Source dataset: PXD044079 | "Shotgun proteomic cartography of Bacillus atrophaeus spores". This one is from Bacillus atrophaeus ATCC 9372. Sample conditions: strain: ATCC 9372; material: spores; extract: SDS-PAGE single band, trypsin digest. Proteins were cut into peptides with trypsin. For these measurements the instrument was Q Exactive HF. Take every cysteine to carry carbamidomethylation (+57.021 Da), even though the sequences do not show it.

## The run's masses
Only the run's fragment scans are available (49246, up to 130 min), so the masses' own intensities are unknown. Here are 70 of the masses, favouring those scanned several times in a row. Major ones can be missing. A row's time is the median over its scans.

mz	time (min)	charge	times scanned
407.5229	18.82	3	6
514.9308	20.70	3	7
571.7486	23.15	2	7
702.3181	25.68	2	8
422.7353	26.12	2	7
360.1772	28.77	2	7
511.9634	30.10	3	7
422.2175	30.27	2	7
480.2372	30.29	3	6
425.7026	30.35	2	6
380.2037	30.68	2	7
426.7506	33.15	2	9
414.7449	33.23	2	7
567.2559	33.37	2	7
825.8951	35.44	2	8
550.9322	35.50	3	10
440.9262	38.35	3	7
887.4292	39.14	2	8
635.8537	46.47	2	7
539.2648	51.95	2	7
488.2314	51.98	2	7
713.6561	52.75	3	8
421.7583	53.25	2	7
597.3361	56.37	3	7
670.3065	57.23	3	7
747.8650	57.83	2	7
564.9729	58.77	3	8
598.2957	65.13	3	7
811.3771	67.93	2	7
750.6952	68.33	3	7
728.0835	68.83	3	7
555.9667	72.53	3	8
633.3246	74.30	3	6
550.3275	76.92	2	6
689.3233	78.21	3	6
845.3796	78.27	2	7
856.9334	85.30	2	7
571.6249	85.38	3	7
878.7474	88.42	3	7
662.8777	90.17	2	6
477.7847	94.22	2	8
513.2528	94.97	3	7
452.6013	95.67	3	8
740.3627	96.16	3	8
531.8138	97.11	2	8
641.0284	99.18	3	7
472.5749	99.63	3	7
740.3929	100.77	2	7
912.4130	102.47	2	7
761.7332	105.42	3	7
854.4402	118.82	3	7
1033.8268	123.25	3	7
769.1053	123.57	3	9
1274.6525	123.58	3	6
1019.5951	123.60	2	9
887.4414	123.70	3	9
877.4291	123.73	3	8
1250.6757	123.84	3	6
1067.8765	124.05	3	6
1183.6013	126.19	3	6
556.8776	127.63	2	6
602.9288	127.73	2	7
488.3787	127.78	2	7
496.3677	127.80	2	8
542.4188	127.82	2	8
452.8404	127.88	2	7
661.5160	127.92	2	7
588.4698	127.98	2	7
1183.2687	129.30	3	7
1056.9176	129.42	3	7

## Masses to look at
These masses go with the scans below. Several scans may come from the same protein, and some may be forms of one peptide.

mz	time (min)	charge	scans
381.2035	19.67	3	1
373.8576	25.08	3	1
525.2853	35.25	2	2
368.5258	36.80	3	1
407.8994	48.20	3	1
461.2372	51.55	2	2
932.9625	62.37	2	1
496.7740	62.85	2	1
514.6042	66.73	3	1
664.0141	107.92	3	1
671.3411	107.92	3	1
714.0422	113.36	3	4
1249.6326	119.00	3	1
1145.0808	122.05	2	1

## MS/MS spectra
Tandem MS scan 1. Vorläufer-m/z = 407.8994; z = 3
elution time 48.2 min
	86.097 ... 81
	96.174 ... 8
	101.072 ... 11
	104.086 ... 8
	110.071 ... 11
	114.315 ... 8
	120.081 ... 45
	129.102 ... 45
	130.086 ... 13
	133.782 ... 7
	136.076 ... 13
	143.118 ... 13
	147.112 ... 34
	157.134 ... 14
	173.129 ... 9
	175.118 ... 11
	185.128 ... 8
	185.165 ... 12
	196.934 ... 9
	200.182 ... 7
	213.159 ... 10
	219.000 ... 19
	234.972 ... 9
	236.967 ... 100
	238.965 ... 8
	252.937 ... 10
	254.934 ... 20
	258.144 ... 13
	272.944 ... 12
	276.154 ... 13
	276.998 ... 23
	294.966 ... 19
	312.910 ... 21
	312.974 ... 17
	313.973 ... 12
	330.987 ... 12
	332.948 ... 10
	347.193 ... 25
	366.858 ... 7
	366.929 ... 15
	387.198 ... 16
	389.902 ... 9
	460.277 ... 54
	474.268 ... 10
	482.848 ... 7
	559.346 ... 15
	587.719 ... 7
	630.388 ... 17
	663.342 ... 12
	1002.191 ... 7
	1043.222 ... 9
Top candidate: TKSFQAVLAEK (0.99)
Fragment assignments: 147.112 is y1, 276.154 is y2, 347.193 is y3, 460.277 is y4, 559.346 is y5, 630.388 is y6, 663.342 is b6, 129.102 is y1-18, 130.086 is y1-17, 258.144 is y2-18, 86.097 is imm L/I, 101.072 is imm Q, 120.081 is imm F

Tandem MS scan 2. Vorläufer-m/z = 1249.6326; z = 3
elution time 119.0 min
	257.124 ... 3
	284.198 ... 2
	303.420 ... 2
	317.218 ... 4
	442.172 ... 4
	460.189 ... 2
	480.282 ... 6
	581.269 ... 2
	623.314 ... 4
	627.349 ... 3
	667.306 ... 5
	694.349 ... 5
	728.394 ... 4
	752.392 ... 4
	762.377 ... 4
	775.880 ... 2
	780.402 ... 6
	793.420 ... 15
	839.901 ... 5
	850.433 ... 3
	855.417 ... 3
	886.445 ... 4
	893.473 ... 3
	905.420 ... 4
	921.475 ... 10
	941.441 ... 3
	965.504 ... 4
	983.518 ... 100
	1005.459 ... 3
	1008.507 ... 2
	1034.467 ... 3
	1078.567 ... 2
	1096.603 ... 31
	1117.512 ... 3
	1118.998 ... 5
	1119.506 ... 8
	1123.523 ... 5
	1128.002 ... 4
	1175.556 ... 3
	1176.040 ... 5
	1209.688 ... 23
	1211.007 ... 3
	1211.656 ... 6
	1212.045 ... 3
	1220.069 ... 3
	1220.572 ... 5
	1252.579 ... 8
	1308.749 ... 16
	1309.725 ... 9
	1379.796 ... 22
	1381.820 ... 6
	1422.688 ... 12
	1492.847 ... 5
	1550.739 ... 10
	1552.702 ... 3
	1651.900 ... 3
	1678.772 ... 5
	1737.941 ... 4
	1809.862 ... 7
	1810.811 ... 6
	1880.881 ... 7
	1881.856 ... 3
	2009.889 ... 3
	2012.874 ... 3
Top candidate: AVSADHLVGASDEGIQQMAESGTIAVLLPGTTFYLGK (0.99)
Fragment assignments: 317.218 is y3, 480.282 is y4, 627.349 is y5, 728.394 is y6, 983.518 is y9, 1096.603 is y10, 1209.688 is y11, 1308.749 is y12, 1379.796 is y13, 581.269 is b6, 694.349 is b7, 793.420 is b8, 850.433 is b9, 921.475 is b10, 1008.507 is b11, 1123.523 is b12, 1252.579 is b13, 1422.688 is b15, 1550.739 is b16, 775.880 is b16^2, 1678.772 is b17, 839.901 is b17^2, 1809.862 is b18, 905.420 is b18^2, 1880.881 is b19, 2009.889 is b20, 1005.459 is b20^2, 1128.002 is b23^2, 1220.069 is b25^2, 965.504 is y9-18, 1118.998 is b23-18^2, 1119.506 is b23-17^2, 1175.556 is b24-18^2, 1176.040 is b24-17^2, 257.124 is int. QQ, 284.198 is int. IAV, 667.306 is int. PGTTFY, 1220.572 is b25^2+i

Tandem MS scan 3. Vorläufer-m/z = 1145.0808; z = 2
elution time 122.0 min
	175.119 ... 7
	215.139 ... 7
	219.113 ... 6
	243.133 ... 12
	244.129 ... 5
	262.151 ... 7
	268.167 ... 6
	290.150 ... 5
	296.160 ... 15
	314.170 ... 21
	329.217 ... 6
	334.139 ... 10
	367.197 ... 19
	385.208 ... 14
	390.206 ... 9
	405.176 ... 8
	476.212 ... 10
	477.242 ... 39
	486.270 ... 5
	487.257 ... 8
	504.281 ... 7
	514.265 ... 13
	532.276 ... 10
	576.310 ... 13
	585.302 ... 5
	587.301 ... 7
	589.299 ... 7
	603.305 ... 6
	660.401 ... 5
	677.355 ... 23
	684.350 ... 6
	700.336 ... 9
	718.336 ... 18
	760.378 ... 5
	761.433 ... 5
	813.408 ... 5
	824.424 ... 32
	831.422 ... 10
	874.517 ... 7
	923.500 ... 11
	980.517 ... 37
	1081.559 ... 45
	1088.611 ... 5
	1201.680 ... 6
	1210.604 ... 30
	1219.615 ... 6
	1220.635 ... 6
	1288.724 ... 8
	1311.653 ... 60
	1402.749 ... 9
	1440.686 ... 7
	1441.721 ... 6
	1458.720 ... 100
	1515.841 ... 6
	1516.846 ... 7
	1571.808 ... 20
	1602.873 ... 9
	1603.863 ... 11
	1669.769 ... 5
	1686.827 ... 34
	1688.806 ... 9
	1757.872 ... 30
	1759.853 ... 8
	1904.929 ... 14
Top candidate: ELAAFADIFTETGVFTVSQSR (0.90)
Fragment assignments: 175.119 is y1, 262.151 is y2, 390.206 is y3, 477.242 is y4, 576.310 is y5, 677.355 is y6, 824.424 is y7, 923.500 is y8, 980.517 is y9, 1081.559 is y10, 1210.604 is y11, 1311.653 is y12, 1458.720 is y13, 1571.808 is y14, 1686.827 is y15, 1757.872 is y16, 1904.929 is y17, 243.133 is b2, 314.170 is b3, 385.208 is b4, 532.276 is b5, 603.305 is b6, 718.336 is b7, 831.422 is b8, 296.160 is b3-18, 367.197 is b4-18, 514.265 is b5-18, 585.302 is b6-18, 700.336 is b7-18, 813.408 is b8-18, 215.139 is a2, 504.281 is a5, 219.113 is int. AF, 290.150 is int. AAF, 334.139 is int. FAD, 405.176 is int. AFAD

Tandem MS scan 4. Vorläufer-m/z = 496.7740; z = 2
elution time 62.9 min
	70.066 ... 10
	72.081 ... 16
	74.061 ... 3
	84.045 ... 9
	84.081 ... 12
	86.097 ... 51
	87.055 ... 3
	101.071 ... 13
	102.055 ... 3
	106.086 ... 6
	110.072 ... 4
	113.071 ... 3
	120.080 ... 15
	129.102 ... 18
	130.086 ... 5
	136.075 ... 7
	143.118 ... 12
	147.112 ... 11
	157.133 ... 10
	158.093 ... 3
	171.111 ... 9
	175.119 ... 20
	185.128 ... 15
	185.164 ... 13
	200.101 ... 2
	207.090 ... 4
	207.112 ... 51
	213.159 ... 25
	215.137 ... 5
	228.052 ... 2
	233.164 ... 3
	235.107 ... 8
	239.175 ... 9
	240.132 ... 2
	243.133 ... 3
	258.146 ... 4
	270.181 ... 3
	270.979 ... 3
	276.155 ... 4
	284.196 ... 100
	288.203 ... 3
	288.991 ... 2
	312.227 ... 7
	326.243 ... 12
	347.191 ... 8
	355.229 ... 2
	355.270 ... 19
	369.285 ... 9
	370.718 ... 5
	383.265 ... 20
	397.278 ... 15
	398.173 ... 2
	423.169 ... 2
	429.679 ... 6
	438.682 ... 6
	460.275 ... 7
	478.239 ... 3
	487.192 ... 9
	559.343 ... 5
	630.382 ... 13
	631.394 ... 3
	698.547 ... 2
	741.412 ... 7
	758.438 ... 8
Relative to scan 1, this peptide measures about 229.14 Da lighter. Shared peaks include that scan's y1, y2, y3, y4, y5 and y6.
Top candidate: SFQAVLAEK (0.99)
Fragment assignments: 147.112 is y1, 276.155 is y2, 347.191 is y3, 460.275 is y4, 559.343 is y5, 630.382 is y6, 758.438 is y7, 235.107 is b2, 129.102 is y1-18, 130.086 is y1-17, 258.146 is y2-18, 741.412 is y7-17, 370.718 is y7-18^2, 207.112 is a2, 284.196 is int. AVL, 72.081 is imm V, 84.045 is imm E-18, 84.081 is imm K-17, 86.097 is imm L/I, 101.071 is imm Q, 102.055 is imm E, 120.080 is imm F

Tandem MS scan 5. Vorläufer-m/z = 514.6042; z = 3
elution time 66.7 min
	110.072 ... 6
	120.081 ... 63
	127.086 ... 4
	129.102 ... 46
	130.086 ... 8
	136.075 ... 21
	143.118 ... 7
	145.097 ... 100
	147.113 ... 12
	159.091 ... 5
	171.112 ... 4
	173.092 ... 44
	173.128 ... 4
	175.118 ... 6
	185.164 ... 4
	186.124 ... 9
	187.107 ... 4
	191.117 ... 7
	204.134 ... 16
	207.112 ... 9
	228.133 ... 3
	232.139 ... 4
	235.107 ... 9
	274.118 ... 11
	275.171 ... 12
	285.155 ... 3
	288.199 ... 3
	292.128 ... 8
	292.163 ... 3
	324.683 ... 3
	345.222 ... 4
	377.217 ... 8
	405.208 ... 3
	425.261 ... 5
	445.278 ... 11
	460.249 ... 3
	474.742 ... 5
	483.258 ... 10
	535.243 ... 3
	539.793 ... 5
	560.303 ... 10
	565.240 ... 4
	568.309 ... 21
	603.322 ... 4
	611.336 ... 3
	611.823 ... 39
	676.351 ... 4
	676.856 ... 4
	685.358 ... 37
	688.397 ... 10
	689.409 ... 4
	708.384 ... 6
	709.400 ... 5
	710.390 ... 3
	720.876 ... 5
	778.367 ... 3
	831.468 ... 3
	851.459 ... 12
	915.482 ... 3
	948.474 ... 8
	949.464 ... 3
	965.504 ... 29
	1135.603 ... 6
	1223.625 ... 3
Top candidate: TAFSGINYKDGLAGK (0.99)
Fragment assignments: 147.113 is y1, 204.134 is y2, 275.171 is y3, 445.278 is y5, 560.303 is y6, 688.397 is y7, 851.459 is y8, 965.504 is y9, 483.258 is y9^2, 539.793 is y10^2, 1135.603 is y11, 568.309 is y11^2, 611.823 is y12^2, 685.358 is y13^2, 720.876 is y14^2, 173.092 is b2, 129.102 is y1-18, 130.086 is y1-17, 186.124 is y2-18, 187.107 is y2-17, 948.474 is y9-17, 474.742 is y9-17^2, 676.351 is y13-18^2, 145.097 is a2, 292.163 is a3, 143.118 is int. GI-28, 171.112 is int. GI, 207.112 is int. FS-28, 228.133 is int. IN, 235.107 is int. FS, 274.118 is int. FSG-18, 285.155 is int. GIN, 292.128 is int. FSG, 120.081 is imm F, 136.075 is imm Y, 676.856 is y13-18^2+i

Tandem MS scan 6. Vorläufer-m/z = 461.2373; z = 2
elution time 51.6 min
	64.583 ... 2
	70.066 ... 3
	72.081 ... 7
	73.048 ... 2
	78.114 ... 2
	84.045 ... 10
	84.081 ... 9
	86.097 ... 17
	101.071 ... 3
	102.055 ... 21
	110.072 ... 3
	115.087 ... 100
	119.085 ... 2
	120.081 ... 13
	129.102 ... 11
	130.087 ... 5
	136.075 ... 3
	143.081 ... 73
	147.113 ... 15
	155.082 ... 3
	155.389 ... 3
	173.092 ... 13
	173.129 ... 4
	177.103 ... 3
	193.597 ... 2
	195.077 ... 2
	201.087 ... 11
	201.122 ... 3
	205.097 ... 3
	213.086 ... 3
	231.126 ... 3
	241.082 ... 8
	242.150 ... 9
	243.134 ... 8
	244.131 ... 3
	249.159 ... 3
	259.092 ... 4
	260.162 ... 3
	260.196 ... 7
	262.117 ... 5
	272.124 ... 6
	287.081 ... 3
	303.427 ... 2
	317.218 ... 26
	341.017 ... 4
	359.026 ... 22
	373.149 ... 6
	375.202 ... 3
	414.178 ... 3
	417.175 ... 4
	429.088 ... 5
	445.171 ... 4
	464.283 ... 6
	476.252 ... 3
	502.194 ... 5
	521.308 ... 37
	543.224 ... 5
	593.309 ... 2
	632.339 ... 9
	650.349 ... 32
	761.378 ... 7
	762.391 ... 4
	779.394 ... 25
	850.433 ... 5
Top candidate: AAEEGFGLK (0.99)
Fragment assignments: 147.113 is y1, 260.196 is y2, 317.218 is y3, 464.283 is y4, 521.308 is y5, 650.349 is y6, 779.394 is y7, 850.433 is y8, 143.081 is b2, 272.124 is b3, 129.102 is y1-18, 130.087 is y1-17, 632.339 is y6-18, 761.378 is y7-18, 115.087 is a2, 244.131 is a3, 173.092 is int. AE-28, 177.103 is int. GF-28, 201.087 is int. AE, 205.097 is int. GF, 241.082 is int. EE-18, 259.092 is int. EE, 262.117 is int. GFG, 375.202 is int. GFGL, 84.045 is imm E-18, 84.081 is imm K-17, 86.097 is imm L/I, 102.055 is imm E, 120.081 is imm F

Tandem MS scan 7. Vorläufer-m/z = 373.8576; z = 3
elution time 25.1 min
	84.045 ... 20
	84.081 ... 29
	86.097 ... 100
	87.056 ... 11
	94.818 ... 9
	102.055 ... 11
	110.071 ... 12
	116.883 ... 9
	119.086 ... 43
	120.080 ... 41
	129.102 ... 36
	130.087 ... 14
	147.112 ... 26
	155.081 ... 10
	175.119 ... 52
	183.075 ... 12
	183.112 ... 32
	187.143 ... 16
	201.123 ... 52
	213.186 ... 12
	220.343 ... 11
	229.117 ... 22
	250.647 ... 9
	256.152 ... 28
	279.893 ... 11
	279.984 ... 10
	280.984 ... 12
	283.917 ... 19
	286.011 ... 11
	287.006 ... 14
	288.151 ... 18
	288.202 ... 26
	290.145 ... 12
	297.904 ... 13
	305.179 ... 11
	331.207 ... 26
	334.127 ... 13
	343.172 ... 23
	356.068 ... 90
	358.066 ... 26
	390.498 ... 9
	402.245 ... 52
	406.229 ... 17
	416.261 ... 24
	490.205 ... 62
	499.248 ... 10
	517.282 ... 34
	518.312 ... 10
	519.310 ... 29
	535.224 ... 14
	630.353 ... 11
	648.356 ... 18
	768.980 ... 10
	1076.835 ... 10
Top candidate: ARDM[Oxidation]IDAGVR (0.99)
Fragment assignments: 175.119 is y1, 331.207 is y3, 402.245 is y4, 517.282 is y5, 630.353 is y6, 343.172 is b3, 490.205 is b4, 86.097 is imm L/I

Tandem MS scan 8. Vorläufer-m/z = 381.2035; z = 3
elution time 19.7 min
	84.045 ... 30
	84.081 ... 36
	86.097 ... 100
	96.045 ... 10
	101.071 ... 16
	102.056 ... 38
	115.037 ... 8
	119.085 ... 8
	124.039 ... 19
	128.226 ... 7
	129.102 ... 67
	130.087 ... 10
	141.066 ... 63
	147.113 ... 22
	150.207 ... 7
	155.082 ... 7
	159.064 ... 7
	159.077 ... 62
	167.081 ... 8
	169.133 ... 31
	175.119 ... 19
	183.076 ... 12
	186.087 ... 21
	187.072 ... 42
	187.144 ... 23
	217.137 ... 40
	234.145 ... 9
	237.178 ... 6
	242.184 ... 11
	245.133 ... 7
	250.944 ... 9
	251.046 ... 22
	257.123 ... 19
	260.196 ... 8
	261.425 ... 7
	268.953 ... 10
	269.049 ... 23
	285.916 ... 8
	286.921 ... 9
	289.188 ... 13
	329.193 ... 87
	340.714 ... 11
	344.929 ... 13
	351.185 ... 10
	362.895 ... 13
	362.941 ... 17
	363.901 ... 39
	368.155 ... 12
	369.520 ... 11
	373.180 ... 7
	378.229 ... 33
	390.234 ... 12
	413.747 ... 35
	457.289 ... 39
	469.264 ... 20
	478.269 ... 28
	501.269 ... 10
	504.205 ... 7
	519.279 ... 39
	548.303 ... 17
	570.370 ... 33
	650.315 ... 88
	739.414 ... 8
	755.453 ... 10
Top candidate: GEEAGQLKPGR (0.99)
Fragment assignments: 175.119 is y1, 329.193 is y3, 457.289 is y4, 570.370 is y5, 755.453 is y7, 378.229 is y7^2, 413.747 is y8^2, 478.269 is y9^2, 187.072 is b2, 469.264 is y9-18^2, 159.077 is a2, 257.123 is int. AGQ, 84.045 is imm E-18, 84.081 is imm K-17, 86.097 is imm L/I, 101.071 is imm Q, 102.056 is imm E

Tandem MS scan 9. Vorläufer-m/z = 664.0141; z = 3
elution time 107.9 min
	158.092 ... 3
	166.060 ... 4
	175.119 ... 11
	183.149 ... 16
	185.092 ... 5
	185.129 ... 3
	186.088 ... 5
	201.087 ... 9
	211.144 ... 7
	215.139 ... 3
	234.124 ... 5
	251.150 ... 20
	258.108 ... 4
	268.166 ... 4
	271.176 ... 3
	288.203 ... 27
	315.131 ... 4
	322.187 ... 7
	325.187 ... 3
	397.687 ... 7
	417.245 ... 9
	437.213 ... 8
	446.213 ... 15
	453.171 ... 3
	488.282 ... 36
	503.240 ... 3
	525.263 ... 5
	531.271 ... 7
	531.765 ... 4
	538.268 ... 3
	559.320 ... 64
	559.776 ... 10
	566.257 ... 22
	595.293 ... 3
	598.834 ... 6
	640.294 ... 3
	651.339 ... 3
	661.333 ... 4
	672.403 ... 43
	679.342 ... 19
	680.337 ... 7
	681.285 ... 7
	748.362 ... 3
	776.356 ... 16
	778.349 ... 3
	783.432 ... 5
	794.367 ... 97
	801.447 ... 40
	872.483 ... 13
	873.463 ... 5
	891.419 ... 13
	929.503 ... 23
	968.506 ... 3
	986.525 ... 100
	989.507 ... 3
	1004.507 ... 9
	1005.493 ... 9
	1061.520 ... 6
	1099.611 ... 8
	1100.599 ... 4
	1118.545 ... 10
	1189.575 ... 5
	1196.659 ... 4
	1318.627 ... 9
Top candidate: IHADEIDPLGGAELAAELR (0.99)
Fragment assignments: 175.119 is y1, 288.203 is y2, 417.245 is y3, 488.282 is y4, 559.320 is y5, 672.403 is y6, 801.447 is y7, 872.483 is y8, 929.503 is y9, 986.525 is y10, 1099.611 is y11, 1196.659 is y12, 598.834 is y12^2, 251.150 is b2, 322.187 is b3, 437.213 is b4, 566.257 is b5, 679.342 is b6, 794.367 is b7, 397.687 is b7^2, 891.419 is b8, 446.213 is b8^2, 1004.507 is b9, 1061.520 is b10, 531.271 is b10^2, 1118.545 is b11, 559.776 is b11^2, 1189.575 is b12, 595.293 is b12^2, 1318.627 is b13, 158.092 is y1-17, 271.176 is y2-17, 783.432 is y7-18, 968.506 is y10-18, 661.333 is b6-18, 776.356 is b7-18, 183.149 is int. PL-28, 185.129 is int. LA, 186.088 is int. GGA, 201.087 is int. AE, 211.144 is int. PL, 258.108 is int. GAE, 268.166 is int. PLG, 315.131 is int. GGAE, 325.187 is int. PLGG, 453.171 is int. HADE, 525.263 is int. PLGGAE

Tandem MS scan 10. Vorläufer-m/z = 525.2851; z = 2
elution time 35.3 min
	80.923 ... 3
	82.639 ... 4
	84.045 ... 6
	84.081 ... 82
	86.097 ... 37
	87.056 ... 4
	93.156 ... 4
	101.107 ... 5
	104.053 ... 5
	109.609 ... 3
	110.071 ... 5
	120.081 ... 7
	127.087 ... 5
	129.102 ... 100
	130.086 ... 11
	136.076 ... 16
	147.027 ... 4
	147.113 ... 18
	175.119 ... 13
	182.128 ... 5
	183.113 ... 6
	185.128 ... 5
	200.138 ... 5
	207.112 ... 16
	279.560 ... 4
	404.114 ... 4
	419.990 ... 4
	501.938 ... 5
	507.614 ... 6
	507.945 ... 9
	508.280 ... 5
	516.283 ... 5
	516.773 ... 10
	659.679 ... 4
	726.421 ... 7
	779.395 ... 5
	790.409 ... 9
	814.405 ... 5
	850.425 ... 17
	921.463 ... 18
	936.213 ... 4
Against scan 6, this peptide measures about 128.10 Da heavier. Recurring here: scan 6's y1, y7 and y8.
Top candidate: KAAEEGFGLK (0.90)
Fragment assignments: 147.113 is y1, 779.395 is y7, 850.425 is y8, 921.463 is y9, 200.138 is b2, 129.102 is y1-18, 130.086 is y1-17, 182.128 is b2-18, 183.113 is b2-17, 101.107 is a1, 516.283 is precursor-18^2, 516.773 is precursor-17^2, 84.045 is imm E-18, 84.081 is imm K-17, 86.097 is imm L/I, 120.081 is imm F

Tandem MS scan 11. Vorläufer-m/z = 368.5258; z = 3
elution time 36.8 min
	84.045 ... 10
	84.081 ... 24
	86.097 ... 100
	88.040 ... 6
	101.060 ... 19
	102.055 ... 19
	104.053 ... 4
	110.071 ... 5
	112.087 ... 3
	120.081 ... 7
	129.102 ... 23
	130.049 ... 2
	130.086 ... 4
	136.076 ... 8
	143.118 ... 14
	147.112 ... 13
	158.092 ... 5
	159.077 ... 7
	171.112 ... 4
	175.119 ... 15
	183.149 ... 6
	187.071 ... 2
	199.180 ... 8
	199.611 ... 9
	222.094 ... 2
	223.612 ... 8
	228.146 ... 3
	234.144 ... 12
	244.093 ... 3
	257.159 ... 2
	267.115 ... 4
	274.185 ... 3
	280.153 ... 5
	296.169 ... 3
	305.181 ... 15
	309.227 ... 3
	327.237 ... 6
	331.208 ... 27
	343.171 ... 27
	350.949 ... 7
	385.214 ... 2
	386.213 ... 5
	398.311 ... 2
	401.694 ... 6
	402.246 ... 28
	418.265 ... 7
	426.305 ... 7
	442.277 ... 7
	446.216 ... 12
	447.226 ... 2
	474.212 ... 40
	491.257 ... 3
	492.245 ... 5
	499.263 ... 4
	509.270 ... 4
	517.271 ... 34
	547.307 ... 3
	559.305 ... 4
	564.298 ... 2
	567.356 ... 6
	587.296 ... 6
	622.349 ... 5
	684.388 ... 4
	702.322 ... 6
Compared with scan 7, this peptide measures about 16.00 Da lighter. Recurring here: scan 7's b3, y1, y3, y4 and y5. Moved by the same mass: that scan's b4 to 474.212.
Top candidate: ARDMIDAGVR (0.99)
Fragment assignments: 175.119 is y1, 274.185 is y2, 331.208 is y3, 402.246 is y4, 517.271 is y5, 228.146 is b2, 343.171 is b3, 474.212 is b4, 587.296 is b5, 702.322 is b6, 158.092 is y1-17, 257.159 is y2-17, 499.263 is y5-18, 446.216 is a4, 559.305 is a5, 159.077 is int. DA-28, 187.071 is int. DA, 244.093 is int. DAG, 86.097 is imm L/I, 88.040 is imm D, 104.053 is imm M, 112.087 is imm R-17
Apparently also in the isolation window: KVVVEEIASK, charge 3, m/z 367.89; its peaks: 147.112 is y1, 234.144 is y2, 305.181 is y3, 327.237 is b3, 418.265 is y4, 426.305 is b4, 547.307 is y5, 684.388 is b6

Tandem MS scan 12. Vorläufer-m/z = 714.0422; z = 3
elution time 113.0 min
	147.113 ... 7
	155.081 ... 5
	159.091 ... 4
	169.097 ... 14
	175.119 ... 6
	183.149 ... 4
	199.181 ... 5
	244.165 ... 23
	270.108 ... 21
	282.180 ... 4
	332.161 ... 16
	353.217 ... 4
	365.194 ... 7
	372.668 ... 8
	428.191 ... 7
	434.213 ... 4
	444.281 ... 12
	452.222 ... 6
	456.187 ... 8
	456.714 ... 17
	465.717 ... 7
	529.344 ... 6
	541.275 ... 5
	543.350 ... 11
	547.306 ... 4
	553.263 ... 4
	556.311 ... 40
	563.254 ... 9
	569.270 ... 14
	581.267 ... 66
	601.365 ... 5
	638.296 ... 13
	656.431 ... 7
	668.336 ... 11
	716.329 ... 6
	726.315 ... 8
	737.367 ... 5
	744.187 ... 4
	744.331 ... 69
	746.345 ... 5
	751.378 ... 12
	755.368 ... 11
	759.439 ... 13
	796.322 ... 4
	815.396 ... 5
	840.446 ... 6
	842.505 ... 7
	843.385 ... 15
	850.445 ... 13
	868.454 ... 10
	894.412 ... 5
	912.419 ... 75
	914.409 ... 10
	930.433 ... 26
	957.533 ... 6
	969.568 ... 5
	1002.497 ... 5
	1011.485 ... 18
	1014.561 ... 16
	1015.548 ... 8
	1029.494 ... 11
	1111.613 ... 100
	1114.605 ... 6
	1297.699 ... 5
Top candidate: HGGLSEYVSVPGDWLVSLPK (0.99)
Fragment assignments: 147.113 is y1, 244.165 is y2, 444.281 is y4, 543.350 is y5, 656.431 is y6, 842.505 is y7, 957.533 is y8, 1014.561 is y9, 1111.613 is y10, 556.311 is y10^2, 1297.699 is y12, 365.194 is b4, 452.222 is b5, 581.267 is b6, 744.331 is b7, 372.668 is b7^2, 843.385 is b8, 930.433 is b9, 465.717 is b9^2, 1029.494 is b10, 547.306 is y10-18^2, 434.213 is b5-18, 563.254 is b6-18, 726.315 is b7-18, 912.419 is b9-18, 456.714 is b9-18^2, 1011.485 is b10-18, 155.081 is int. PG, 270.108 is int. PGD, 456.187 is int. PGDW, 569.270 is int. PGDWL, 668.336 is int. PGDWLV, 159.091 is imm W

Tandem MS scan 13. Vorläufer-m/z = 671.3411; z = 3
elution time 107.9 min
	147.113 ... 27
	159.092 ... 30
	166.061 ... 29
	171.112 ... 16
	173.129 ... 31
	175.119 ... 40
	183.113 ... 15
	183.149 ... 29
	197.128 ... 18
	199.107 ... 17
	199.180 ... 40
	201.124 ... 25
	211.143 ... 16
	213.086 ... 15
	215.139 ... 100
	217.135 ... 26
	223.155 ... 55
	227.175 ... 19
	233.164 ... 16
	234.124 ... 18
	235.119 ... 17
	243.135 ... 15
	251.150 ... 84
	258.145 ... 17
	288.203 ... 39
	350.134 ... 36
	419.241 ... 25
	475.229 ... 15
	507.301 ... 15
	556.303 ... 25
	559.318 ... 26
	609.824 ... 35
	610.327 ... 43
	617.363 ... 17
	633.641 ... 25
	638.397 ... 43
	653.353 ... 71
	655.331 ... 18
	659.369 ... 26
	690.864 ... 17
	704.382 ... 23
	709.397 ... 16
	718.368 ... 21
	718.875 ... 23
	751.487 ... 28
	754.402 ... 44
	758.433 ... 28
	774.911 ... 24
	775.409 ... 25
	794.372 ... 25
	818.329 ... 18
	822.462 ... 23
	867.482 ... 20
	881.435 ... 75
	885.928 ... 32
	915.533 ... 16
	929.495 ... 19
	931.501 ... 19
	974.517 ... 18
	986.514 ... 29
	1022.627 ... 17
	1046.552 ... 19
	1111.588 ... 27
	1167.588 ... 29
Top candidate: no confident match

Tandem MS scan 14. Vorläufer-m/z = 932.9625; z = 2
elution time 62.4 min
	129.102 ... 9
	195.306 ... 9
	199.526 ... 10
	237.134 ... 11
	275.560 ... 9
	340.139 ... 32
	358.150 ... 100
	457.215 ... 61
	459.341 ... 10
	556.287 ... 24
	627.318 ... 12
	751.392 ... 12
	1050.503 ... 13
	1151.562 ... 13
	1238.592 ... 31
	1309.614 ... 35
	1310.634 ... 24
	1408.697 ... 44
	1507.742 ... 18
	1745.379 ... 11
Top candidate: GYHVVASTGNQAAADYLK (0.90)
Fragment assignments: 751.392 is y7, 1050.503 is y10, 1151.562 is y11, 1238.592 is y12, 1309.614 is y13, 1408.697 is y14, 1507.742 is y15, 358.150 is b3, 457.215 is b4, 556.287 is b5, 627.318 is b6, 129.102 is y1-18, 340.139 is b3-18, 237.134 is int. HV

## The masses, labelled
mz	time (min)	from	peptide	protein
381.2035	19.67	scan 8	GEEAGQLKPGR	hutI
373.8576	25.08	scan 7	ARDM[Oxidation]IDAGVR	hutI
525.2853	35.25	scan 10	KAAEEGFGLK	hutI
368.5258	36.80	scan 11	ARDMIDAGVR	hutI
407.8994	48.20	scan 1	TKSFQAVLAEK	Oxidoreductase (A0ABM5LUQ6)
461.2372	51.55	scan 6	AAEEGFGLK	hutI
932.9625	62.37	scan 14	GYHVVASTGNQAAADYLK	Oxidoreductase (A0ABM5LUQ6)
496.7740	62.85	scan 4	SFQAVLAEK	Oxidoreductase (A0ABM5LUQ6)
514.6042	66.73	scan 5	TAFSGINYKDGLAGK	Oxidoreductase (A0ABM5LUQ6)
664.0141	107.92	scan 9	IHADEIDPLGGAELAAELR	hutI
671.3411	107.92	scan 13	unassigned	-
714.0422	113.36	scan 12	HGGLSEYVSVPGDWLVSLPK	Oxidoreductase (A0ABM5LUQ6)
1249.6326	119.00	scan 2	AVSADHLVGASDEGIQQMAESGTIAVLLPGTTFYLGK	hutI
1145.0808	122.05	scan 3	ELAAFADIFTETGVFTVSQSR	hutI

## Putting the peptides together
- Scans 1, 4, 5, 12 and 14: 5 peptides of Oxidoreductase (BATR1942_02770, A0ABM5LUQ6). These scans cover residues 2-12, 38-52, 99-118 and 175-192 of its 330 residues.
- Scans 2, 3, 6, 7, 8, 9, 10 and 11: 7 peptides of Imidazolonepropionase (hutI, A0ABN3ZFY3). These scans cover residues 213-233, 238-303, 309-318 and 368-378 of its 421 residues.